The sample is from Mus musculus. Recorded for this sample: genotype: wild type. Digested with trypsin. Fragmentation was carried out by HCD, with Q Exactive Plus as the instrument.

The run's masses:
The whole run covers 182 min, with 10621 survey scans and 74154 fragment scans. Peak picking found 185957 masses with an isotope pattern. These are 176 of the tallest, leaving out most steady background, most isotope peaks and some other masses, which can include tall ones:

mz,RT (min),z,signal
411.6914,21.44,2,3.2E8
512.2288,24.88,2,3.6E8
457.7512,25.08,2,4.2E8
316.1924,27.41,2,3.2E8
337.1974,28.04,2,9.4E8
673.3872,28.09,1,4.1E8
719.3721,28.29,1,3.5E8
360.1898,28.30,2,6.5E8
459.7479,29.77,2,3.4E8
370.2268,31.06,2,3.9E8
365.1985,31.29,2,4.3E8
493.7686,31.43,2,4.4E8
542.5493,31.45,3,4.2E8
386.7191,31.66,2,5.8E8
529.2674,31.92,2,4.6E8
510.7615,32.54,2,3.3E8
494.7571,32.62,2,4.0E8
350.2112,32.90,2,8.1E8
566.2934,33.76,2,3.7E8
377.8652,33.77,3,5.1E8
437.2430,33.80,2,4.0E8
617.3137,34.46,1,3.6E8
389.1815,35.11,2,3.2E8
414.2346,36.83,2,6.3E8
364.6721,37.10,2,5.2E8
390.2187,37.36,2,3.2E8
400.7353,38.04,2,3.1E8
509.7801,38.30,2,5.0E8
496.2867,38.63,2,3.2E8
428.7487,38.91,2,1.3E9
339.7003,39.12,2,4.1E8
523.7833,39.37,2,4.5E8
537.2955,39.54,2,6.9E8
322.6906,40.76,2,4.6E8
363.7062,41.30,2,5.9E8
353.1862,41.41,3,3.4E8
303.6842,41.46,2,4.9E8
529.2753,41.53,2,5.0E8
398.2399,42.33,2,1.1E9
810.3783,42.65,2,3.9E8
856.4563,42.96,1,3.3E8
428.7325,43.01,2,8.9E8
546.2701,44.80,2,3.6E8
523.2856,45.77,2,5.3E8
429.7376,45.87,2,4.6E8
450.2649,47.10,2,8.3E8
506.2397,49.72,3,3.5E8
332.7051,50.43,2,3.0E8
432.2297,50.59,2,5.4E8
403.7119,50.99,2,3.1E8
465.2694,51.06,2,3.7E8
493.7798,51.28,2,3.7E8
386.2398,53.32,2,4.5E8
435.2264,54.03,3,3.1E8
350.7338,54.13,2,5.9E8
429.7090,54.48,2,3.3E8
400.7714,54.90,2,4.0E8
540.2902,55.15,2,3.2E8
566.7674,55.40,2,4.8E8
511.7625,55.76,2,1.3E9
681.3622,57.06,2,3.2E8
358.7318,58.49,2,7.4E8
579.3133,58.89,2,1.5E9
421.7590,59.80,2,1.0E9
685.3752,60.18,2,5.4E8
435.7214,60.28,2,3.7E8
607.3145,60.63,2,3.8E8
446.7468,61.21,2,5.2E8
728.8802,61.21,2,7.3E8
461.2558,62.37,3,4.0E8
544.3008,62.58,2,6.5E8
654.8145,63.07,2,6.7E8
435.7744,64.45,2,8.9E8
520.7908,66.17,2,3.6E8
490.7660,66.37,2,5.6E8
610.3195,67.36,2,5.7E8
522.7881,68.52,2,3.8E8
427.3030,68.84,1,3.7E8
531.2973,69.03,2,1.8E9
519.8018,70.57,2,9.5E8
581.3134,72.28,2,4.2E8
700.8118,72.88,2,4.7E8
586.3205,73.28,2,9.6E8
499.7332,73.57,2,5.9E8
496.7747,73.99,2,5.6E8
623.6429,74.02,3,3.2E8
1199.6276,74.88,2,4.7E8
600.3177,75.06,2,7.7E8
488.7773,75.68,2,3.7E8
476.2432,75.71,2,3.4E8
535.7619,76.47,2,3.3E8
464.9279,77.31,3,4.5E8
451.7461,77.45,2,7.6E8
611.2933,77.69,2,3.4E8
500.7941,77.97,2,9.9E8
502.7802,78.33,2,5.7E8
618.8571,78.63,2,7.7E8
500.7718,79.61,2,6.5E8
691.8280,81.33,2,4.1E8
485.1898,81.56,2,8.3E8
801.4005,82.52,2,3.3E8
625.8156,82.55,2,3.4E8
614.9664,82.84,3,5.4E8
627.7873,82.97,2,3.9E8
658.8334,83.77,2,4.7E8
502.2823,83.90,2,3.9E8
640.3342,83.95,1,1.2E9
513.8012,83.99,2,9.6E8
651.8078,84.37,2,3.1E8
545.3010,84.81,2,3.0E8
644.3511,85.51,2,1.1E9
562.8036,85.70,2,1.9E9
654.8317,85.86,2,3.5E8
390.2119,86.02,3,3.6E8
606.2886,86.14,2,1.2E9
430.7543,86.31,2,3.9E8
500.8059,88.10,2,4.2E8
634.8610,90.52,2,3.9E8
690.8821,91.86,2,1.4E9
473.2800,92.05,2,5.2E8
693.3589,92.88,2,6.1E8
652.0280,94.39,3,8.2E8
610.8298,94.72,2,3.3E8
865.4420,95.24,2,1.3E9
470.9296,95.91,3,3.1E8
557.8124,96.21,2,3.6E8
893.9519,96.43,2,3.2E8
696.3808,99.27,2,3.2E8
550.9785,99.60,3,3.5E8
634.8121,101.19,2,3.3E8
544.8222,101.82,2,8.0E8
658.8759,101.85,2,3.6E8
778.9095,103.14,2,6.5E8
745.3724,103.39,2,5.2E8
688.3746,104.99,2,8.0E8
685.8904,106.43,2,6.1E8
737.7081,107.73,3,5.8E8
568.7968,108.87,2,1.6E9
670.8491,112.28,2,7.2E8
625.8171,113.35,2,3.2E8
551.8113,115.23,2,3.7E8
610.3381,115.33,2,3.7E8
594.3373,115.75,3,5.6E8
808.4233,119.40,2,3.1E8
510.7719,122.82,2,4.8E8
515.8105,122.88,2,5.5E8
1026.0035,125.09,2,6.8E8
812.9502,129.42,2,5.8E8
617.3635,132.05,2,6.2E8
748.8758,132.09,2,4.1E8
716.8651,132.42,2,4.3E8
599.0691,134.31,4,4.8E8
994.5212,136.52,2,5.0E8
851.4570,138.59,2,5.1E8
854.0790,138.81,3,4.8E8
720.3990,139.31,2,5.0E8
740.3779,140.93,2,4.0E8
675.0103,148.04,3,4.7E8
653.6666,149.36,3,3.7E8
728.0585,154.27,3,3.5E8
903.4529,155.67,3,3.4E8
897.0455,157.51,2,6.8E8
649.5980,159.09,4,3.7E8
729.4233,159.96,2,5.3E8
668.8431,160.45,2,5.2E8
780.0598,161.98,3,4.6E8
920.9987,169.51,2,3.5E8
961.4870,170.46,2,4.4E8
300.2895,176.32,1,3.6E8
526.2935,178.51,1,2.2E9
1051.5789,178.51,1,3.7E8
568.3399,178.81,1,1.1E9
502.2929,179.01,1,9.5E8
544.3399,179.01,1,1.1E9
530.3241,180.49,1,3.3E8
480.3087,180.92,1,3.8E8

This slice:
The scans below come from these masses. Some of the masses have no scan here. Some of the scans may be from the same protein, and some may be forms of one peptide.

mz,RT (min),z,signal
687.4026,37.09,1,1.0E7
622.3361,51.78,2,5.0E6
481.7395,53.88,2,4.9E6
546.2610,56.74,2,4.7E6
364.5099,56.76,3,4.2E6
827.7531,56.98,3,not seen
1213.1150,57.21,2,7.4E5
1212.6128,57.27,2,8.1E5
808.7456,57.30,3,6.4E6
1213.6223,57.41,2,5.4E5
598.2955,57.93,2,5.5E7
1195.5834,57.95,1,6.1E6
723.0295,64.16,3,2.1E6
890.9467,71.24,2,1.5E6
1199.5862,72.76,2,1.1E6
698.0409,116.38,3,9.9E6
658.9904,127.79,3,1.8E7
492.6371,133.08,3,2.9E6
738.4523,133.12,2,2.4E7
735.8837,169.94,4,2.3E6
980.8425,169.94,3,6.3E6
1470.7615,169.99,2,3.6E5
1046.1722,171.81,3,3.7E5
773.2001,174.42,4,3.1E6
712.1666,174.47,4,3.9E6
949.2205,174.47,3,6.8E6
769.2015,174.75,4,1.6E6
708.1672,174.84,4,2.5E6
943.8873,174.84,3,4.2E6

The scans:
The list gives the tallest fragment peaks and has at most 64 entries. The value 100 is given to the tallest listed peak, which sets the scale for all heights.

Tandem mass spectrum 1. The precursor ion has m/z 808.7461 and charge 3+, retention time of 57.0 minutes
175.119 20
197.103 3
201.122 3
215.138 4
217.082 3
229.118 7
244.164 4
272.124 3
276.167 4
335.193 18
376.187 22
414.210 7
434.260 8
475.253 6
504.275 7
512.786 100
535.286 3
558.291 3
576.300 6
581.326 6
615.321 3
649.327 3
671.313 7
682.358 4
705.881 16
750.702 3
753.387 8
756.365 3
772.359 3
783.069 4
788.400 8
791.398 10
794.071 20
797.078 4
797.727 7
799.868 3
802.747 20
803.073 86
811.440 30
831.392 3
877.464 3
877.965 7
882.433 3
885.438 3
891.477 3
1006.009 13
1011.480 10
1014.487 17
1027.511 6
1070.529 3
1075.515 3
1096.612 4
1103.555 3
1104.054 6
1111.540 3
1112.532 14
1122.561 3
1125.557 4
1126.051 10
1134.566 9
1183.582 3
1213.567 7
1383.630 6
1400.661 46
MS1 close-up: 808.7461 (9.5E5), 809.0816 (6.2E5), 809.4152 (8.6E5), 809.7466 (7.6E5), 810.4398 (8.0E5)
Fragment annotation: y1 175.12, LS internal 201.12, TL internal 215.14, y2 276.17, b3 414.21, y9-NH3 2+ 504.28, y9 2+ 512.79, y5 615.32, y12 2+ 649.33, b6 671.31, y13 2+ 705.88, b7 772.36, precursor-H2O 3+ 802.75, precursor-NH3 3+ 803.07, y7 811.44, y16 2+ 877.46, b8 885.44, y19 2+ 1006.01, b9 1014.49, y20 2+ 1070.53, y10-NH3 1122.56, b21 2+ 1125.56, y21-NH3 2+ 1126.05, y21 2+ 1134.57, b13-NH3 1383.63, b13 1400.66
Candidates: {"RQEGAETLELSADGRPVTTHTR": 0.99}
Protein: Vesicular glutamate transporter 1 (Slc17a7, Q3TXX4)

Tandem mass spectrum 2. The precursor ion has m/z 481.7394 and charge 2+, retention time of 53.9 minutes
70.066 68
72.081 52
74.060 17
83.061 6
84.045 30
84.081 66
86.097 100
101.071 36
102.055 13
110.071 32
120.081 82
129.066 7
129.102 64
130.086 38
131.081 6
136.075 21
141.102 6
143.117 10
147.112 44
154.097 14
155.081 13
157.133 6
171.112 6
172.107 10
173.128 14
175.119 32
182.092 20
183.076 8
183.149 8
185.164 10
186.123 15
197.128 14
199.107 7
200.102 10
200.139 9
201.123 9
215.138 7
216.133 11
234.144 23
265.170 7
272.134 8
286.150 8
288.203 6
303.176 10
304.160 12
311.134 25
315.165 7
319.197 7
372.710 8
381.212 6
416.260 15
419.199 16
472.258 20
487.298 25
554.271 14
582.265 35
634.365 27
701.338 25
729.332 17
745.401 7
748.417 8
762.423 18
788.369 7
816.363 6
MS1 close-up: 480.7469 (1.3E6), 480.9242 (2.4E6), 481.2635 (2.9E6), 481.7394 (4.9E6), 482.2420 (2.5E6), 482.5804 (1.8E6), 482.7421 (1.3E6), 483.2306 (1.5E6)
Fragment annotation: imm. K-NH3 84.08, imm. F 120.08, y1-H2O 129.10, y1-NH3 130.09, imm. Y 136.08, y1 147.11, y2-H2O 216.13, y2 234.14, b2 272.13, y3 381.21, b3 419.20, a4 554.27, b4 582.27, a5 701.34, b5 729.33, a6 788.37, b6 816.36
Candidates: {"RDFYFSK": 0.95}
Protein: Microtubule-associated protein RP/EB family member 3 (Mapre3, Q6PER3)

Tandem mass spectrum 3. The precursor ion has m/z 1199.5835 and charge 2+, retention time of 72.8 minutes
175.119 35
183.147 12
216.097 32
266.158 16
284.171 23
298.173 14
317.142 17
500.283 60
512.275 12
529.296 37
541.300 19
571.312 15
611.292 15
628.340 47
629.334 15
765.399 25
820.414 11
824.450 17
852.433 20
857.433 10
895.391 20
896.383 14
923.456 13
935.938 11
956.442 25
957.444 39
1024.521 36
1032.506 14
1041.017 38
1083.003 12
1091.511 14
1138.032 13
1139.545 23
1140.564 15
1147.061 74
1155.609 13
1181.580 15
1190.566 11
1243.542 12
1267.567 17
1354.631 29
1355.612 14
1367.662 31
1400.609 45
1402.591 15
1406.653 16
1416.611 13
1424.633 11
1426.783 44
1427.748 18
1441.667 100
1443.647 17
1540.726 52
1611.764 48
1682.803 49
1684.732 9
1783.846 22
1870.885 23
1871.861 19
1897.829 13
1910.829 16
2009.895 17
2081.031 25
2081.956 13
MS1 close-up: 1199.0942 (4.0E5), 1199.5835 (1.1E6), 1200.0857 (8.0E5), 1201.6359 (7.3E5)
Fragment annotation: y1 175.12, b2 216.10, PLS internal 298.17, b3 317.14, y4 500.28, PLSTAA internal 541.30, y5 571.31, y6 628.34, y7 765.40, y8 852.43, b9 857.43, y9 923.46, y19 2+ 935.94, y10 1024.52, y21-NH3 2+ 1032.51, y21 2+ 1041.02, y11 1139.55, y23-NH3 2+ 1147.06, precursor-NH3 2+ 1190.57, y13 1354.63, y14-NH3 1424.63, y14 1441.67, y15 1540.73, y16 1611.76, y17 1682.80, y18 1783.85, y19 1870.89, y21 2081.03
Candidates: {"SQTPLSTAAVSSQDTASHGAPLDR with an M+1 precursor": 0.99}
Protein: Regulating synaptic membrane exocytosis protein 1 (Rims1, Q99NE5)

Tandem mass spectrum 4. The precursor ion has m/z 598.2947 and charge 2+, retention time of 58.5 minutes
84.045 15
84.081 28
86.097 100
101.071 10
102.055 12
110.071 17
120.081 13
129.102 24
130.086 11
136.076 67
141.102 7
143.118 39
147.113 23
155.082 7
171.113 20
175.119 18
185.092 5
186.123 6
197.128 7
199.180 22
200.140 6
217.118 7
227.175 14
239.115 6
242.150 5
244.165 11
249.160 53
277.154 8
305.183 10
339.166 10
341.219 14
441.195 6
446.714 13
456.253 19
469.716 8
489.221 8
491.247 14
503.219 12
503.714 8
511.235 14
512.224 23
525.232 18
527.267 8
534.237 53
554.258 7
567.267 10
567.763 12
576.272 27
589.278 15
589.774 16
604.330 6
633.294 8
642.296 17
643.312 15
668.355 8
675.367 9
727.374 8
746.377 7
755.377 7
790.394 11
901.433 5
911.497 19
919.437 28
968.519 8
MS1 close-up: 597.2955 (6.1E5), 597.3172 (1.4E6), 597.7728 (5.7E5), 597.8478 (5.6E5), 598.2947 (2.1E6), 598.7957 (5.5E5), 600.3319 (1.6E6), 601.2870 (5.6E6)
Fragment annotation: imm. E-H2O 84.05, imm. K-NH3 84.08, imm. L/I 86.10, imm. E 102.06, y1-H2O 129.10, y1-NH3 130.09, imm. Y 136.08, y1 147.11, y2-H2O 200.14, AIG internal 242.15, a2 249.16, b2 277.15, y3 305.18, y5 491.25, y6 604.33, y7 675.37, y8 790.39, y9-H2O 901.43, y9 919.44
Candidates: {"YIEDAIGESAK": 0.99}
Protein: Vesicular glutamate transporter 1 (Slc17a7, Q3TXX4)

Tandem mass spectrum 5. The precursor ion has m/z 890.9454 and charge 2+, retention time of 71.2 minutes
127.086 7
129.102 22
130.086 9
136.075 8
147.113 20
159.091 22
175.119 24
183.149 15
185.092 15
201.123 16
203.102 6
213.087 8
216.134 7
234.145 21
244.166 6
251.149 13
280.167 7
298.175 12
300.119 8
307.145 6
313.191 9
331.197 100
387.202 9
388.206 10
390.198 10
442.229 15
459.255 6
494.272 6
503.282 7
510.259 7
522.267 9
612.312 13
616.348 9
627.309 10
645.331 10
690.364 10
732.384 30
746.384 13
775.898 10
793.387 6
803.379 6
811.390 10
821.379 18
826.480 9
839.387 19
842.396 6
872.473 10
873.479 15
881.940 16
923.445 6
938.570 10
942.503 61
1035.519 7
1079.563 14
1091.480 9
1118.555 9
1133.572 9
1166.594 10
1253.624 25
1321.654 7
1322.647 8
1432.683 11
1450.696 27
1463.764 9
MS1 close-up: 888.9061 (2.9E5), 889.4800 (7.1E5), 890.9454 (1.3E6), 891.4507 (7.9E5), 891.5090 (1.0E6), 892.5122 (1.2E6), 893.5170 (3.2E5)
Fragment annotation: y1-H2O 129.10, y1-NH3 130.09, y1 147.11, imm. W 159.09, SP internal 185.09, IS internal 201.12, a2 203.10, b2-H2O 213.09, y2-H2O 216.13, y2 234.15, SPI-H2O internal 280.17, SPI internal 298.18, b3-H2O 300.12, y3 331.20, VTW internal 387.20, y4-NH3 442.23, y4 459.26, b5-H2O 510.26, PISSH internal 522.27, PVTWQ internal 612.31, y5 645.33, y13 2+ 732.38, y6 746.38, y14 2+ 775.90, a8 811.39, b8-H2O 821.38, b8 839.39, precursor-H2O 2+ 881.94, y8 942.50, y9 1079.56, b11-H2O 1118.56, y10 1166.59, y11 1253.62, b13-H2O 1432.68, b13 1450.70, y13 1463.76
Candidates: {"ETSPISSHPVTWQPSK": 0.99}
Protein: Regulating synaptic membrane exocytosis protein 1 (Rims1, Q99NE5)

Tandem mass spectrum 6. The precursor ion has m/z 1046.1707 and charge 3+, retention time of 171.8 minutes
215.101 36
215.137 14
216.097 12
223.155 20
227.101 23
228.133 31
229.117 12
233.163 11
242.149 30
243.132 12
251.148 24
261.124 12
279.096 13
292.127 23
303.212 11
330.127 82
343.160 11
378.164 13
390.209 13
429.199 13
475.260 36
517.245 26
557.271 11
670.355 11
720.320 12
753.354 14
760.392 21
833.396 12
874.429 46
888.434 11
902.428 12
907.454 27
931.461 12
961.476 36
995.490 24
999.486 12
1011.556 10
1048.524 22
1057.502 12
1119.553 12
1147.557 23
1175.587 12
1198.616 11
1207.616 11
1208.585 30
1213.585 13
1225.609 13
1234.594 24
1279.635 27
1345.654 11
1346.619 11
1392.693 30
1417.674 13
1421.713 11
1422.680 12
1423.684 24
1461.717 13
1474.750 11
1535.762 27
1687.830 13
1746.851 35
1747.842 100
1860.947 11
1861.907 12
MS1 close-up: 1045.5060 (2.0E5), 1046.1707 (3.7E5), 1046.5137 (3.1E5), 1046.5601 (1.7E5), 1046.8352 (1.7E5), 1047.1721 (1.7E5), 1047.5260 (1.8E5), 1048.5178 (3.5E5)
Fragment annotation: b2 215.10, IAG internal 242.15, y2 303.21, b3 330.13, DVQ internal 343.16, b4 429.20, y4 475.26, y6 753.35, y16 2+ 874.43, y8 995.49, y11 1208.59, y12 1279.64, y24-H2O 2+ 1345.65, y13 1392.69, y26 2+ 1461.72, y16 1747.84, y17 1860.95
Candidates: {"DVDVQIDQEAYLPEEIAGGVEIYN(deam)GDRK": 0.90}
Protein: V-type proton ATPase subunit E 1 (Atp6v1e1, P50518)

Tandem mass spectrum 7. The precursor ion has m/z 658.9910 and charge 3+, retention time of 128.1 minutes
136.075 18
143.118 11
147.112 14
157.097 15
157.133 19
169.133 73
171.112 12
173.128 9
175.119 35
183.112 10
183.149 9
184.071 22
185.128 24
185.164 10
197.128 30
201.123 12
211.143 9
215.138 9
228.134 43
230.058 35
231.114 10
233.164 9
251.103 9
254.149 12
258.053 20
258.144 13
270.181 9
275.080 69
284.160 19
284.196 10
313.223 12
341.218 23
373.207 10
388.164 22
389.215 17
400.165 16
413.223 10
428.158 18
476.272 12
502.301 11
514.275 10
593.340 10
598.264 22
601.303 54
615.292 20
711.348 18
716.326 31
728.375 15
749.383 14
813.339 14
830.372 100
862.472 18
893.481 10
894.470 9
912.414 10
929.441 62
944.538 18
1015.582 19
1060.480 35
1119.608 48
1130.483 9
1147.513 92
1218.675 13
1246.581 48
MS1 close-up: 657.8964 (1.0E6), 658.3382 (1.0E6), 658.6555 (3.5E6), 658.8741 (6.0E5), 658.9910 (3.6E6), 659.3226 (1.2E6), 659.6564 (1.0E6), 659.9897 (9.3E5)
Fragment annotation: LG-CO internal 143.12, GV internal 157.10, AI-CO internal 157.13, LG internal 171.11, y1 175.12, AI internal 185.13, NL internal 228.13, MV internal 231.11, b2-NH3 258.05, LGV internal 270.18, b2 275.08, VAI internal 284.20, LGVA internal 341.22, b3 388.16, y3 413.22, b4-NH3 428.16, y4 514.28, b6-NH3 598.26, y5 601.30, b6 615.29, b7-NH3 711.35, y6 716.33, b7 728.38, y7-NH3 813.34, y7 830.37, y8-NH3 912.41, y8 929.44, y9 1060.48, y10-NH3 1130.48, y10 1147.51, y11 1246.58
Candidates: {"C(cam)NLGVAIVSMVNN(deam)STTHR with an M+1 precursor": 0.90}
Protein: Vesicular glutamate transporter 1 (Slc17a7, Q3TXX4)

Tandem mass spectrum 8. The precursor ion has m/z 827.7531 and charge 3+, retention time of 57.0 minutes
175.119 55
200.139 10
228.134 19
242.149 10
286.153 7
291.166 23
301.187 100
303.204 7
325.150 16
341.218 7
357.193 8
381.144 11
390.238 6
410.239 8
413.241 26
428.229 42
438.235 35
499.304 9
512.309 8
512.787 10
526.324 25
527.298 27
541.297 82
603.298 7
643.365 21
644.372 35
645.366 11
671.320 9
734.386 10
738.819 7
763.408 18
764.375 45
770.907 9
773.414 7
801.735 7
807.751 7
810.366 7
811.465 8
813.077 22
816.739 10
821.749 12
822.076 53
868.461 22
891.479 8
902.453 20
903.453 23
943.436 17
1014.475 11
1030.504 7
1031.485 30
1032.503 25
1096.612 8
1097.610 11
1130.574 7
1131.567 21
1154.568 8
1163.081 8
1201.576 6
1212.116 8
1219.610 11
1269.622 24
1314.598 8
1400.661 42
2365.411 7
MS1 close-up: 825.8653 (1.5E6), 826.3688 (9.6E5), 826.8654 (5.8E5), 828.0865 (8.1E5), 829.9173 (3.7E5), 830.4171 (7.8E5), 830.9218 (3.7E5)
Fragment annotation: y1 175.12, y4 2+ 286.15, y8 2+ 512.79, y9 2+ 541.30, b6 671.32, y13 2+ 734.39, precursor-H2O 3+ 821.75, precursor-NH3 3+ 822.08, y7 868.46, b9 1014.48, y21-NH3 2+ 1154.57, y21 2+ 1163.08, b13 1400.66
Candidates: {"RQEGAETLELSADGRPVTTH(cam)TR": 0.35}
Protein: Vesicular glutamate transporter 1 (Slc17a7, Q3TXX4), if the peptide is right

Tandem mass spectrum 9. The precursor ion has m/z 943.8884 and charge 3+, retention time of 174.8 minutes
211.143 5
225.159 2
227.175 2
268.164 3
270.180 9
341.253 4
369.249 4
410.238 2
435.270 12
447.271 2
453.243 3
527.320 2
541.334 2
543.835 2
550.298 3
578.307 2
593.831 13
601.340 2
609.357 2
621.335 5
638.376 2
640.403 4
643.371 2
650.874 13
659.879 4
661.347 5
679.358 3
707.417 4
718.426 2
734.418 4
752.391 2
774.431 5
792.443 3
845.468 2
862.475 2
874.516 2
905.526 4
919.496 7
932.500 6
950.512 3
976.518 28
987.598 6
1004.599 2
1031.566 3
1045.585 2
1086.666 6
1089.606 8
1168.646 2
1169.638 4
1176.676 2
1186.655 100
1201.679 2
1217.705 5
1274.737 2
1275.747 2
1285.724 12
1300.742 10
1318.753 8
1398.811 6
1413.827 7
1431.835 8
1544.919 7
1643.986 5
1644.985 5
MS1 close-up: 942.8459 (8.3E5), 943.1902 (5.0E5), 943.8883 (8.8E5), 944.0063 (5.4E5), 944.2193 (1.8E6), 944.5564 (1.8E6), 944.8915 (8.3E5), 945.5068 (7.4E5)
Fragment annotation: LP internal 211.14, II internal 227.18, PIG internal 268.16, b3 270.18, a4 341.25, b4 369.25, y3 435.27, PHLV internal 447.27, PIGGQ internal 453.24, b6 527.32, b11 2+ 543.84, y4 550.30, PHLVM internal 578.31, y11 2+ 593.83, b12 2+ 609.36, y5 621.34, b7 640.40, y12 2+ 643.37, b13-H2O 2+ 650.87, b13 2+ 659.88, PHLVMT internal 679.36, b14-H2O 2+ 707.42, y6 734.42, y7 862.48, b9 874.52, y8 919.50, y9 976.52, b10 987.60, b11 1086.67, y10 1089.61, y11-H2O 1168.65, y11-NH3 1169.64, y11 1186.66, b12 1217.71, y12 1285.72, b13-H2O 1300.74, b13 1318.75, y13 1398.81, b14-H2O 1413.83, b14 1431.84, b15 1544.92, b16 1643.99, b16 isotope 1644.99
Candidates: {"VGLVSALPHLVMTIIVPIGGQIADFLR": 0.99}
Protein: Vesicular glutamate transporter 1 (Slc17a7, Q3TXX4)

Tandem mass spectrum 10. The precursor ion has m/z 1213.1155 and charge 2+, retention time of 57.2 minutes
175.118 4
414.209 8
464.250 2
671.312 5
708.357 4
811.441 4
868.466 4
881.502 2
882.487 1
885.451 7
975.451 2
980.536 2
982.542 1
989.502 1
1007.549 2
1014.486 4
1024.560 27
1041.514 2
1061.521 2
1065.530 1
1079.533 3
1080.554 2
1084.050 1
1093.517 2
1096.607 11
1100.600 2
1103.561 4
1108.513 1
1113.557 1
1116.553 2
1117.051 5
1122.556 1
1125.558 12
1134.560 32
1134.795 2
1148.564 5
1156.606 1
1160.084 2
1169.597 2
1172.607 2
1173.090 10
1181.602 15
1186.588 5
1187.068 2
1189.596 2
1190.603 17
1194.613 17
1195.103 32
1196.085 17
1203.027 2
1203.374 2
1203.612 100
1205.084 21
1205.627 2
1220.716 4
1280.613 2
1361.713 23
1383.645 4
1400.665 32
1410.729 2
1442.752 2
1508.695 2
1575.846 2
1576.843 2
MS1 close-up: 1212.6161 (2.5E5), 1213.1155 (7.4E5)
Fragment annotation: y1 175.12, b3 414.21, b6 671.31, y7 811.44, y16-H2O 2+ 868.47, b8 885.45, y9-NH3 1007.55, b9 1014.49, y9 1024.56, y20-H2O 2+ 1061.52, b21-H2O 2+ 1116.55, b21-NH3 2+ 1117.05, y10-NH3 1122.56, b21 2+ 1125.56, y21 2+ 1134.56, precursor-H2O 2+ 1203.61, b13-NH3 1383.65, b13 1400.67, y13 1410.73
Candidates: {"RQEGAETLELSADGRPVTTHTR with an M+1 precursor": 0.90}
Protein: Vesicular glutamate transporter 1 (Slc17a7, Q3TXX4)

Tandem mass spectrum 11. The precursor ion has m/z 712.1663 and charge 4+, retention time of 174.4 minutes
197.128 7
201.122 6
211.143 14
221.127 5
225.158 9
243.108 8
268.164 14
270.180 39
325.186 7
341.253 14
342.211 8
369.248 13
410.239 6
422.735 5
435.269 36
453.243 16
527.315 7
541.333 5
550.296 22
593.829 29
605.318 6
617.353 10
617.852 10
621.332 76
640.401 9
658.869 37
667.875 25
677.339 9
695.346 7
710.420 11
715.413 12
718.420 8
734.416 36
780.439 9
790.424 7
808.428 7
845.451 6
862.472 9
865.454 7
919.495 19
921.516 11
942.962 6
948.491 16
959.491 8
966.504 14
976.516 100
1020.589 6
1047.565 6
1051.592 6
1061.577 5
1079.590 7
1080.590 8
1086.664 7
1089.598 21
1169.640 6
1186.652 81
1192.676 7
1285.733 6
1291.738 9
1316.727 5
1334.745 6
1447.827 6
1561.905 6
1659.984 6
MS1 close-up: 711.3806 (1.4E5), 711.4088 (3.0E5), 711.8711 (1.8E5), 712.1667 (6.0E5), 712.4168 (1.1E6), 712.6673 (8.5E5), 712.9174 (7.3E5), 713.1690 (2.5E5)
Relative to scan 9, the neutral mass is about 15.99 Da heavier. Shared peaks include that scan's y5, y6, y7, y8, y9, y10, y11 and y11 2+. Shifted by that mass, divided by the ion's charge: that scan's b12 2+ to 617.35, b13 to 1334.75, b13 2+ to 667.88, b14 to 1447.83, b16 to 1659.98.
Fragment annotation: VP internal 197.13, LP internal 211.14, GGQ internal 243.11, PIG internal 268.16, b3 270.18, PIGG internal 325.19, a4 341.25, b4 369.25, y7-H2O 2+ 422.74, y3 435.27, PIGGQ internal 453.24, b6 527.32, y4 550.30, y11 2+ 593.83, b12 2+ 617.35, b12 2+ isotope 617.85, y5 621.33, b7 640.40, b13-H2O 2+ 658.87, b13 2+ 667.88, PHLVM(ox)T internal 695.35, b14-H2O 2+ 715.41, y6 734.42, y7-NH3 845.45, y7 862.47, y8 919.50, y17-NH3 2+ 921.52, y9-NH3 959.49, y9 976.52, b11 1086.66, y10 1089.60, y11 1186.65, b13-H2O 1316.73, b13 1334.75, b14 1447.83, b16 1659.98
Candidates: {"VGLVSALPHLVM(ox)TIIVPIGGQIADFLR": 0.99}
Protein: Vesicular glutamate transporter 1 (Slc17a7, Q3TXX4)

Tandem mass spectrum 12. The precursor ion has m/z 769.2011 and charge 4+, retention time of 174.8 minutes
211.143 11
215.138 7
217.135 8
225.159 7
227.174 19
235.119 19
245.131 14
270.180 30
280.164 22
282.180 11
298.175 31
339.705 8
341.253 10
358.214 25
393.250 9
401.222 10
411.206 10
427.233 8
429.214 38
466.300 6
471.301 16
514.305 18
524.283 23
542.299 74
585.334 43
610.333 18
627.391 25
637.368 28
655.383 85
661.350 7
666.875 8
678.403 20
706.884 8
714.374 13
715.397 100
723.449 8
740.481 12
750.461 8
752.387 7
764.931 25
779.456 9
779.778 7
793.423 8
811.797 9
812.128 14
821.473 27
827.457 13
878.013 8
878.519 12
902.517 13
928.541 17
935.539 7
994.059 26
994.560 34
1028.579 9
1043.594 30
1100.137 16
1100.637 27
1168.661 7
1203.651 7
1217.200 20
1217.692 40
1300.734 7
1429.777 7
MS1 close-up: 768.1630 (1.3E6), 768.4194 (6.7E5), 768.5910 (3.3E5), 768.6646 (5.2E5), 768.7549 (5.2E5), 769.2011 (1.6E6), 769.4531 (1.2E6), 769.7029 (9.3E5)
Fragment annotation: b3 270.18, ALP internal 282.18, y5 2+ 339.71, y3-NH3 401.22, y4-NH3 514.31, y11 2+ 610.33, y12 2+ 666.88, y5 678.40, y13-NH3 2+ 706.88, y13 2+ 715.40, y14 2+ 764.93, y21 3+ 779.46, y6 793.42, y22 3+ 811.80, y22 3+ isotope 812.13, y15 2+ 821.47, y16 2+ 878.01, y16 2+ isotope 878.52, y17 2+ 928.54, y18 2+ 994.06, y18 2+ isotope 994.56, y19 2+ 1043.59, y20 2+ 1100.14, y20 2+ isotope 1100.64, y21 2+ 1168.66, y22 2+ 1217.20, b12 1217.69, b13-H2O 1300.73, y13 1429.78
Candidates: {"VGLVSALPHLVMTIIVPIGGQIADFLRSR with an M+1 precursor": 0.99}
Protein: Vesicular glutamate transporter 1 (Slc17a7, Q3TXX4)

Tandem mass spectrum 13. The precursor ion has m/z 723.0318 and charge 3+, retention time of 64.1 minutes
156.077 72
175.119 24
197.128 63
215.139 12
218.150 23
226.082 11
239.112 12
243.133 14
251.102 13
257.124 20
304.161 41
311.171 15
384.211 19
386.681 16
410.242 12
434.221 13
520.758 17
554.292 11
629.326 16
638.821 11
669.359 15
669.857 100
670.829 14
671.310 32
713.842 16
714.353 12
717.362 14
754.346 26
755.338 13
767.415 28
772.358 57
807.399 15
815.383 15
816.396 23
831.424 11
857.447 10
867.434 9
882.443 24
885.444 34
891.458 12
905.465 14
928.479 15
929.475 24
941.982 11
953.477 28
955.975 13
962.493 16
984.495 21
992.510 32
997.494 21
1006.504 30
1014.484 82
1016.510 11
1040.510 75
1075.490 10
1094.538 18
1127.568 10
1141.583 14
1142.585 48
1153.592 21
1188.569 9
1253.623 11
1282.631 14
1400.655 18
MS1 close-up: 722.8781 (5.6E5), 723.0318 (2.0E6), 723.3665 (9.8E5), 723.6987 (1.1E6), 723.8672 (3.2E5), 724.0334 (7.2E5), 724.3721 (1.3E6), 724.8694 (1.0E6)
Compared with scan 1, the neutral mass is about 257.14 Da lighter. Shared peaks include that scan's b6, b7, b8, b9 and b13. Moved by the same mass, divided by the ion's charge: scan 1's y7 to 554.29 (y5 here), y9 2+ to 384.21 (y7 2+ here), y12 2+ to 520.76 (y10 2+ here).
Fragment annotation: y1 156.08, PV internal 197.13, TL internal 215.14, y2-H2O 239.11, LE internal 243.13, y2 257.12, y7 2+ 384.21, b7 2+ 386.68, b8-H2O 2+ 434.22, y10 2+ 520.76, y5 554.29, b6 671.31, b7-H2O 754.35, b7-NH3 755.34, y7 767.42, b7 772.36, b15 2+ 807.40, a8 857.45, b8-H2O 867.43, y8 882.44, b8 885.44, y9 953.48, b18 2+ 955.98, b19-H2O 2+ 997.49, b19 2+ 1006.50, b9 1014.48, y10 1040.51, b10 1127.57, y11 1153.59, y12 1282.63, b13 1400.66
Candidates: {"RQEGAETLELSADGRPVTTH": 0.99}
Protein: Vesicular glutamate transporter 1 (Slc17a7, Q3TXX4)

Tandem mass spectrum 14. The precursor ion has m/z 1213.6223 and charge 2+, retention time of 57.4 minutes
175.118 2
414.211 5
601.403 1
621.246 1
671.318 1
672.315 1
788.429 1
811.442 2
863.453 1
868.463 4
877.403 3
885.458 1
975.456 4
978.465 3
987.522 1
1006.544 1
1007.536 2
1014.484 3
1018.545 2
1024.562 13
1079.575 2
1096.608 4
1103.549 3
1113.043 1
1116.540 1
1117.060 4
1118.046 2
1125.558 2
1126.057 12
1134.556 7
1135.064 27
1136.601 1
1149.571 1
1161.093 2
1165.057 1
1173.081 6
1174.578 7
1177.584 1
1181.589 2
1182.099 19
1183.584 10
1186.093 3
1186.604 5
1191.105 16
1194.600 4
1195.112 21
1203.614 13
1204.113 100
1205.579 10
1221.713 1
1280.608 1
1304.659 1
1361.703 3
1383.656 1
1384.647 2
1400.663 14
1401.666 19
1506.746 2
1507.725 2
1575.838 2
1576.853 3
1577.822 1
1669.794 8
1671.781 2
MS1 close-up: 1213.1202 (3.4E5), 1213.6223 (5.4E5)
Fragment annotation: y1 175.12, b3 414.21, b6 671.32, b6 isotope 672.32, y7 811.44, y16-H2O 2+ 868.46, y9-H2O 1006.54, y9-NH3 1007.54, b9 1014.48, y9 1024.56, b21-H2O 2+ 1116.54, b21-NH3 2+ 1117.06, b21 2+ 1125.56, y21-NH3 2+ 1126.06, y21 2+ 1134.56, y21 2+ isotope 1135.06, precursor-H2O 2+ 1203.61, precursor-NH3 2+ 1204.11, b13-NH3 1383.66, b13-NH3 isotope 1384.65, b13 1400.66, b13 isotope 1401.67
Candidates: {"RQEGAETLELSADGRPVTTHTR with an M+2 precursor": 0.90}
Protein: Vesicular glutamate transporter 1 (Slc17a7, Q3TXX4)

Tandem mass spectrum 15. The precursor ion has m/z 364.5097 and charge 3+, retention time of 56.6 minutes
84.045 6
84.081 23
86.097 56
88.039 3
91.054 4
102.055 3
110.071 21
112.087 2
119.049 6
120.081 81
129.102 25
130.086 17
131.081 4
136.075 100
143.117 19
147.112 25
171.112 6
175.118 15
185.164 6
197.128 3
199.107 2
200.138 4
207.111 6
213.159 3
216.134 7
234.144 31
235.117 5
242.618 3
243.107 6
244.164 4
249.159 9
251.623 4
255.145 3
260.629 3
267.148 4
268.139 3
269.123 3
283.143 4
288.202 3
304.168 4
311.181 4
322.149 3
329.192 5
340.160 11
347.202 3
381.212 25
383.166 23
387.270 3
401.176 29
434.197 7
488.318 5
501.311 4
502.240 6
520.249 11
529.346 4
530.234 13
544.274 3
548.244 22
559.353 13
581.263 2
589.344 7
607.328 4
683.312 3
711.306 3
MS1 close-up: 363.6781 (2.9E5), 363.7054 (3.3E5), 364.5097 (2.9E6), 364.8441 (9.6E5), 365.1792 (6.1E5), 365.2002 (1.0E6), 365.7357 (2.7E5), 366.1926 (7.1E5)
Relative to scan 2, the neutral mass is about 129.04 Da heavier. Shared peaks include scan 2's y1, y2 and y3. Shifted by that mass: scan 2's b2 to 401.18 (b3 here), b3 to 548.24 (b4 here), b4 to 711.31 (b5 here).
Fragment annotation: imm. E-H2O 84.05, imm. K-NH3 84.08, imm. D 88.04, a1 102.06, imm. R-NH3 112.09, imm. F 120.08, y1-H2O 129.10, y1-NH3 130.09, imm. Y 136.08, y1 147.11, y2-H2O 216.13, y2 234.14, b2-H2O 268.14, b2-NH3 269.12, y3 381.21, b3-H2O 383.17, b3 401.18, a4 520.25, b4-H2O 530.23, y4 544.27, b4 548.24, a5 683.31, b5 711.31
Candidates: {"ERDFYFSK": 0.99}
Protein: Microtubule-associated protein RP/EB family member 3 (Mapre3, Q6PER3)

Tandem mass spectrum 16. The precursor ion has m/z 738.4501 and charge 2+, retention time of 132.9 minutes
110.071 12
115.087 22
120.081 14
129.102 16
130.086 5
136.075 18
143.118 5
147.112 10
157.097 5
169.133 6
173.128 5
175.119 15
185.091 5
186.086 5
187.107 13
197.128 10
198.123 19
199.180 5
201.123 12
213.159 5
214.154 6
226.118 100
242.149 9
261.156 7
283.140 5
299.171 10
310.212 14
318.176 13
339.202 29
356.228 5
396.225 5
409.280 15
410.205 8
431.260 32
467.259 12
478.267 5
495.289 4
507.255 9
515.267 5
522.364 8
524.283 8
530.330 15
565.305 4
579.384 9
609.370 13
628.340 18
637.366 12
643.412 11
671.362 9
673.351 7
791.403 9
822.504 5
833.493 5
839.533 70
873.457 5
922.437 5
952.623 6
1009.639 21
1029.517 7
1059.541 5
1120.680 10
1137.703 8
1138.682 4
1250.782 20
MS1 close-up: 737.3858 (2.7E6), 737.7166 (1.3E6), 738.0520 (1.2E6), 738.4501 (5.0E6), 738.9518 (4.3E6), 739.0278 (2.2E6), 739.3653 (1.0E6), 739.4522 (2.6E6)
Fragment annotation: y1-H2O 129.10, y1-NH3 130.09, y1 147.11, PV-CO internal 169.13, QG internal 186.09, PV internal 197.13, a2 198.12, VL internal 213.16, QL-CO internal 214.15, b2 226.12, QL internal 242.15, y2 261.16, LQG internal 299.17, IPV internal 310.21, y3 318.18, b3 339.20, QGIP internal 396.23, PVLV internal 409.28, y4 431.26, b4 467.26, b5-NH3 507.26, PVLVL internal 522.36, b5 524.28, y5 530.33, PVLVLG internal 579.38, a6 609.37, b6 637.37, y6 643.41, y8-NH3 822.50, b8 833.49, y8 839.53, y9 952.62, y10 1009.64, y11-NH3 1120.68, y11 1137.70, y12 1250.78
Candidates: {"PQLQGIPVLVLGNK": 0.99}
Protein: ADP-ribosylation factor-like protein 8B (Arl8b, Q9CQW2) (or a close relative)

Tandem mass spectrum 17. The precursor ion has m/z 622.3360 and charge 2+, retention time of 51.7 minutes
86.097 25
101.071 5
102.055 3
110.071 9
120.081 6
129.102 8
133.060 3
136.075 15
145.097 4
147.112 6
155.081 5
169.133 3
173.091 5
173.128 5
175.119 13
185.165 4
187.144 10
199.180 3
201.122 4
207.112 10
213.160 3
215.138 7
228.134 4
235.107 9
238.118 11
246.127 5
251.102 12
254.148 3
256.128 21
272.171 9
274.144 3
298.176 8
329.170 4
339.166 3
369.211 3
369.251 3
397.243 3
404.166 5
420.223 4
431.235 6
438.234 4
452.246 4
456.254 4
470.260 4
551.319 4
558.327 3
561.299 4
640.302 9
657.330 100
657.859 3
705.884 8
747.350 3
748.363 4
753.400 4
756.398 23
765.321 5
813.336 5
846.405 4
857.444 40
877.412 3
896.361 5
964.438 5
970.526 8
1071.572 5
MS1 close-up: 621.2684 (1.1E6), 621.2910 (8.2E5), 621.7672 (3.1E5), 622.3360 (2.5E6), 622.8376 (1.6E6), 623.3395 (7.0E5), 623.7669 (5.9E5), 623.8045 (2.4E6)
Fragment annotation: imm. L/I 86.10, imm. Q 101.07, imm. E 102.06, a2 145.10, b2-H2O 155.08, b2 173.09, TV-CO internal 173.13, y1 175.12, TL-CO internal 187.14, TV internal 201.12, TL internal 215.14, b3-H2O 256.13, TVP internal 298.18, y5 2+ 329.17, b4-H2O 369.21, y7-H2O 2+ 420.22, y3 431.24, b5-H2O 470.26, y5-NH3 640.30, y5 657.33, y6 756.40, y7 857.44, y8 970.53, y9 1071.57
Candidates: {"ATTLTVPEQQR": 0.99}
Protein: Regulating synaptic membrane exocytosis protein 1 (Rims1, Q99NE5)

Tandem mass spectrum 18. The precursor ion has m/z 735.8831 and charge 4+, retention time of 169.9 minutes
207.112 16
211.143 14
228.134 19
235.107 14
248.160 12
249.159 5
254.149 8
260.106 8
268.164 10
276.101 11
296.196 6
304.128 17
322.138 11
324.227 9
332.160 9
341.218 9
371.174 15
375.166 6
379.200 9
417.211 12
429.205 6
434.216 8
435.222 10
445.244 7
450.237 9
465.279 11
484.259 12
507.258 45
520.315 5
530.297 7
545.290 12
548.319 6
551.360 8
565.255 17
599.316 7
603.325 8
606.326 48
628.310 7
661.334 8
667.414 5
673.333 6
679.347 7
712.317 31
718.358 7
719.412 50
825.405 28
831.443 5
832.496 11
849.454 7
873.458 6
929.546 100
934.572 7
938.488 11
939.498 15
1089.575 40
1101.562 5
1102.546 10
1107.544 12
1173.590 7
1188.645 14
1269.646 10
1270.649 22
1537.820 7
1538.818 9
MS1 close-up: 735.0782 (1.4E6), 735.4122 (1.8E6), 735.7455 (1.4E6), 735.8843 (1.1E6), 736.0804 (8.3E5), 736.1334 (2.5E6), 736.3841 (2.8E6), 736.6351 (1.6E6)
Fragment annotation: a2 207.11, PI internal 211.14, VGA internal 228.13, b2 235.11, y2 248.16, VC(cam) internal 260.11, SGM internal 276.10, b3-H2O 304.13, b3 322.14, PII internal 324.23, IVGA internal 341.22, C(cam)PI internal 371.17, SGMV internal 375.17, y3 379.20, b4-H2O 417.21, b4 435.22, SILM internal 445.24, y4 450.24, y9 2+ 465.28, C(cam)PII internal 484.26, y5 507.26, b5-H2O 530.30, y10 2+ 545.29, y6 606.33, b6-H2O 661.33, b6 679.35, b7-H2O 718.36, y7 719.41, b8-H2O 831.44, y8 832.50, b8 849.45, y9 929.55, y10 1089.58, b11 1107.54, y11 1188.65
Candidates: {"YASILMGISNGVGTLSGMVC(cam)PIIVGAMTK": 0.90, "YASILMGISNGVGTLSGMVC(cam)PLIVGAMTK": 0.05}
Mass alone cannot separate the I and L versions.
Protein: Vesicular glutamate transporter 1 (Slc17a7, Q3TXX4) (or a close relative)

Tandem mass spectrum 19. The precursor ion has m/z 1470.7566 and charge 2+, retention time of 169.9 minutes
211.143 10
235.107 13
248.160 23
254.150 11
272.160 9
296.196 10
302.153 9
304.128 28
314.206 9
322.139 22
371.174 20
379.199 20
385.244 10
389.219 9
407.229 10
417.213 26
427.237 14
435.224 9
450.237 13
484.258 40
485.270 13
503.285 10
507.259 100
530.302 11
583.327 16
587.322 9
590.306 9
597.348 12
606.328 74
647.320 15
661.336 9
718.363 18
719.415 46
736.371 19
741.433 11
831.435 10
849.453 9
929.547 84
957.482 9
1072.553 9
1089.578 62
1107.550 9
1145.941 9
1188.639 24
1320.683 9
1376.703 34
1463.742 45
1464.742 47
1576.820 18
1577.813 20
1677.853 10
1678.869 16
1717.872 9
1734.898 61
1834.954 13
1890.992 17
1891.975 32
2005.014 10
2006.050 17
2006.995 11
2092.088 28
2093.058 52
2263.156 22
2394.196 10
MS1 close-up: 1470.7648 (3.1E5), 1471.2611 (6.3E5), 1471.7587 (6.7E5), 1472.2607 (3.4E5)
Same neutral mass as scan 18, at another charge and at about the same time. Shared peaks include that scan's y3, y4, y5, y6, y7, y9, y10 and y11.
Fragment annotation: PI internal 211.14, b2 235.11, y2 248.16, ASI-H2O internal 254.15, ASI internal 272.16, SIL-H2O internal 296.20, LMG internal 302.15, b3-H2O 304.13, SIL internal 314.21, b3 322.14, C(cam)PI internal 371.17, y3 379.20, ASIL internal 385.24, a4 407.23, b4-H2O 417.21, b4 435.22, y4 450.24, C(cam)PII internal 484.26, y5 507.26, b5-H2O 530.30, y6 606.33, b6-H2O 661.34, b7-H2O 718.36, y7 719.42, b7 736.37, b8-H2O 831.44, b8 849.45, y9 929.55, y10-NH3 1072.55, y10 1089.58, b11 1107.55, y11 1188.64, y13 1376.70, y14 1463.74, y14 isotope 1464.74, y15 1576.82, y15 isotope 1577.81, y16 1677.85, y16 isotope 1678.87, y17-NH3 1717.87, y17 1734.90, y19 1890.99, y20 2005.01
Candidates: {"YASILMGISNGVGTLSGMVC(cam)PIIVGAMTK": 0.90, "YASILMGISNGVGTLSGMVC(cam)PLIVGAMTK": 0.05}
Mass alone cannot separate the I and L versions.
Protein: Vesicular glutamate transporter 1 (Slc17a7, Q3TXX4) (or a close relative)

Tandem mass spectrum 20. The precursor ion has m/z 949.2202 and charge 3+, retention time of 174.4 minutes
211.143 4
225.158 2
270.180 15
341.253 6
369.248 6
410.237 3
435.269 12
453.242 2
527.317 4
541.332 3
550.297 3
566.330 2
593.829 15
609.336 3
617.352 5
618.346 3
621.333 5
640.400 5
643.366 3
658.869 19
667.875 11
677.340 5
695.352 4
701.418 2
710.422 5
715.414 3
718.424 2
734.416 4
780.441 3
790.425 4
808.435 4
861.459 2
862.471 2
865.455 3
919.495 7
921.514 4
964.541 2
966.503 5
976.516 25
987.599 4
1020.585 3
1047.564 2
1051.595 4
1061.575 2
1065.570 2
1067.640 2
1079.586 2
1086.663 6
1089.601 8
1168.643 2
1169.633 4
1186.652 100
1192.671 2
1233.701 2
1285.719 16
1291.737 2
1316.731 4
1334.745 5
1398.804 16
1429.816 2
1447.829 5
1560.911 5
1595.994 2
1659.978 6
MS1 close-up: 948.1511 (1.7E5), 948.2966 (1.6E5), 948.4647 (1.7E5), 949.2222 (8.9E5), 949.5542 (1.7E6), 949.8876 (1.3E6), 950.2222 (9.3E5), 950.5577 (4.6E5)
Same neutral mass as scan 11, at another charge and at about the same time. Recurring here: that scan's y5, y6, y7, y8, y9, y10, y11 and y11 2+.
Fragment annotation: LP internal 211.14, b3 270.18, a4 341.25, b4 369.25, y3 435.27, PIGGQ internal 453.24, b6 527.32, y4 550.30, PIGGQI internal 566.33, y11 2+ 593.83, b12 2+ 617.35, y5 621.33, b7 640.40, y12 2+ 643.37, b13-H2O 2+ 658.87, b13 2+ 667.88, PHLVM(ox)T internal 695.35, b14-H2O 2+ 715.41, y6 734.42, y7 862.47, y8 919.50, y17-NH3 2+ 921.51, y9 976.52, b10 987.60, b11 1086.66, y10 1089.60, y11-H2O 1168.64, y11-NH3 1169.63, y11 1186.65, b12 1233.70, y12 1285.72, b13-H2O 1316.73, b13 1334.75, y13 1398.80, b14-H2O 1429.82, b14 1447.83, b15 1560.91, b16 1659.98
Candidates: {"VGLVSALPHLVM(ox)TIIVPIGGQIADFLR": 0.99}
Protein: Vesicular glutamate transporter 1 (Slc17a7, Q3TXX4)

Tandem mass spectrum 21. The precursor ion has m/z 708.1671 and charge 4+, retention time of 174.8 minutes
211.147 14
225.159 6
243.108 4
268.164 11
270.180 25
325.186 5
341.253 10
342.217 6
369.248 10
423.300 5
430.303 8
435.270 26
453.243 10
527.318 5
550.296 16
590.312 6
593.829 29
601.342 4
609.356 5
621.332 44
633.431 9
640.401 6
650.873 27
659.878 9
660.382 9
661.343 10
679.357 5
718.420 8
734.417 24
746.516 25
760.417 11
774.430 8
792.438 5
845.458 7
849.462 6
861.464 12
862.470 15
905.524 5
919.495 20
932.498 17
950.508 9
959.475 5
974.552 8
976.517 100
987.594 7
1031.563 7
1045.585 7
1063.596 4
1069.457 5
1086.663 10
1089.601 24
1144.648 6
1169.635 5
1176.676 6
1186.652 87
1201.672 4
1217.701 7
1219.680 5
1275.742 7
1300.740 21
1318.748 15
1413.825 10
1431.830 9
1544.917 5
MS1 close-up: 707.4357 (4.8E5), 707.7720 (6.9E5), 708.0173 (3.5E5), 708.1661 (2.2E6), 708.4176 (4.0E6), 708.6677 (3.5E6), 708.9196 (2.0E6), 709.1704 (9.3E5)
The same neutral mass as scan 9, in a different charge state and at about the same time. Recurring here: scan 9's y5, y6, y7, y8, y9, y10, y11 and y11 2+.
Fragment annotation: GGQ internal 243.11, PIG internal 268.16, b3 270.18, PIGG internal 325.19, a4 341.25, b4 369.25, y3 435.27, PIGGQ internal 453.24, b6 527.32, y4 550.30, y11 2+ 593.83, b12 2+ 609.36, y5 621.33, b7 640.40, b13-H2O 2+ 650.87, b13 2+ 659.88, b13 2+ isotope 660.38, PHLVMT internal 679.36, y6 734.42, y7 862.47, y8 919.50, y9 976.52, b10 987.59, b11 1086.66, y10 1089.60, y11-NH3 1169.64, y11 1186.65, b12 1217.70, b13-H2O 1300.74, b13 1318.75, b14-H2O 1413.83, b14 1431.83, b15 1544.92
Candidates: {"VGLVSALPHLVMTIIVPIGGQIADFLR": 0.99}
Protein: Vesicular glutamate transporter 1 (Slc17a7, Q3TXX4)

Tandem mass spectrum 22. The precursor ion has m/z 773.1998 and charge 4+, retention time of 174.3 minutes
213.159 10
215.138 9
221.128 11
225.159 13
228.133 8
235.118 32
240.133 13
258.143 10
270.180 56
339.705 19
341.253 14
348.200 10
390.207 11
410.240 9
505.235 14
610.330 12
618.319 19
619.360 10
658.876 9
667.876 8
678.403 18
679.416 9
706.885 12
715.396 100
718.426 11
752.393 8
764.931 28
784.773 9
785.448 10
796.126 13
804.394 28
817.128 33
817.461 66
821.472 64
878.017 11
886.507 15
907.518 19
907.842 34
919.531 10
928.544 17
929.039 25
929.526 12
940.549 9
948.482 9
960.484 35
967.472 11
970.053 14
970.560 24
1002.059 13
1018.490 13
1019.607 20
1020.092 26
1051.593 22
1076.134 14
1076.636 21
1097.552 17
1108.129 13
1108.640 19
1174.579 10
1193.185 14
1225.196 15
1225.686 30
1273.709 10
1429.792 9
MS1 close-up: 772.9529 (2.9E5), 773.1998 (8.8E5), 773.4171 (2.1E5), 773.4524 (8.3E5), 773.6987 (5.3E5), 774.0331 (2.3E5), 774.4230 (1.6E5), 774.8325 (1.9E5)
Fragment annotation: LV internal 213.16, TI internal 215.14, IGG internal 228.13, PH internal 235.12, VSA-H2O internal 240.13, VSA internal 258.14, b3 270.18, y5 2+ 339.71, LPH internal 348.20, y11 2+ 610.33, y17 3+ 619.36, b13-H2O 2+ 658.88, b13 2+ 667.88, y5 678.40, y13-NH3 2+ 706.89, y13 2+ 715.40, y14 2+ 764.93, y21 3+ 784.77, y22 3+ 817.13, y22 3+ isotope 817.46, y15 2+ 821.47, y16 2+ 878.02, y25 3+ 907.52, y17-H2O 2+ 919.53, y17 2+ 928.54, y17 2+ isotope 929.04, y26 3+ 940.55, y18-CH4SO 2+ 970.05, y18-CH4SO 2+ isotope 970.56, y18 2+ 1002.06, y19 2+ 1051.59, y20-CH4SO 2+ 1076.13, y20-CH4SO 2+ isotope 1076.64, y20 2+ 1108.13, y20 2+ isotope 1108.64, y22-CH4SO 2+ 1193.19, y22 2+ 1225.20, y13 1429.79
Candidates: {"VGLVSALPHLVM(ox)TIIVPIGGQIADFLRSR with an M+1 precursor": 0.99}
Protein: Vesicular glutamate transporter 1 (Slc17a7, Q3TXX4)

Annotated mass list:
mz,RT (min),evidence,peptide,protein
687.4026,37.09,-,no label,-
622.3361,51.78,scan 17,ATTLTVPEQQR,Rims1
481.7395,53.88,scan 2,RDFYFSK,Mapre3
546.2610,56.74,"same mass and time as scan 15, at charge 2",ERDFYFSK,Mapre3
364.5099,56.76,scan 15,ERDFYFSK,Mapre3
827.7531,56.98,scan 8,RQEGAETLELSADGRPVTTH(cam)TR (only a guess),"Slc17a7, if the peptide is right"
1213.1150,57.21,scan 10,RQEGAETLELSADGRPVTTHTR with an M+1 precursor,Slc17a7
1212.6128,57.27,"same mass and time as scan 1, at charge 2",RQEGAETLELSADGRPVTTHTR,Slc17a7
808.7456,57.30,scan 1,RQEGAETLELSADGRPVTTHTR,Slc17a7
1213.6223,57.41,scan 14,RQEGAETLELSADGRPVTTHTR with an M+2 precursor,Slc17a7
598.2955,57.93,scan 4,YIEDAIGESAK,Slc17a7
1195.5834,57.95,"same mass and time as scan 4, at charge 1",YIEDAIGESAK,Slc17a7
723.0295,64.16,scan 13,RQEGAETLELSADGRPVTTH,Slc17a7
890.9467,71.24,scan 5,ETSPISSHPVTWQPSK,Rims1
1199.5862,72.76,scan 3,SQTPLSTAAVSSQDTASHGAPLDR with an M+1 precursor,Rims1
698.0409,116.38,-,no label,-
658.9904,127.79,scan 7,C(cam)NLGVAIVSMVNN(deam)STTHR with an M+1 precursor,Slc17a7
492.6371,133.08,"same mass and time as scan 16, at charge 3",PQLQGIPVLVLGNK,Arl8b (or a close relative)
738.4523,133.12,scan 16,PQLQGIPVLVLGNK,Arl8b (or a close relative)
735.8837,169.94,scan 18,YASILMGISNGVGTLSGMVC(cam)PIIVGAMTK,Slc17a7 (or a close relative)
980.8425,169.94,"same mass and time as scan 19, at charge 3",YASILMGISNGVGTLSGMVC(cam)PIIVGAMTK,Slc17a7 (or a close relative)
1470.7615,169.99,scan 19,YASILMGISNGVGTLSGMVC(cam)PIIVGAMTK,Slc17a7 (or a close relative)
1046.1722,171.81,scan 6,DVDVQIDQEAYLPEEIAGGVEIYN(deam)GDRK,Atp6v1e1
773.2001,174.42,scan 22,VGLVSALPHLVM(ox)TIIVPIGGQIADFLRSR with an M+1 precursor,Slc17a7
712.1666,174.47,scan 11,VGLVSALPHLVM(ox)TIIVPIGGQIADFLR,Slc17a7
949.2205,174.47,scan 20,VGLVSALPHLVM(ox)TIIVPIGGQIADFLR,Slc17a7
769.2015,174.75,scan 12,VGLVSALPHLVMTIIVPIGGQIADFLRSR with an M+1 precursor,Slc17a7
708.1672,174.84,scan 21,VGLVSALPHLVMTIIVPIGGQIADFLR,Slc17a7
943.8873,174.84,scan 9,VGLVSALPHLVMTIIVPIGGQIADFLR,Slc17a7

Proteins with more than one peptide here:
- Scans 1, 4, 7, 9, 10, 11, 12, 13, 14, 18, 19, 20, 21 and 22: 7 peptides of Vesicular glutamate transporter 1 (Slc17a7, Q3TXX4). These scans cover residues 26-47, 81-98, 273-283, 340-368 and 433-461 of its 560 residues. 1 of the peptides could also come from a close relative. Scan 8 may belong here too.
- Scans 2 and 15: 2 peptides of Microtubule-associated protein RP/EB family member 3 (Mapre3, Q6PER3). These scans cover residues 222-229 of its 281 residues.
- Scans 3, 5 and 17: 3 peptides of Regulating synaptic membrane exocytosis protein 1 (Rims1, Q99NE5). These scans cover residues 241-264, 411-426 and 770-780 of its 1463 residues.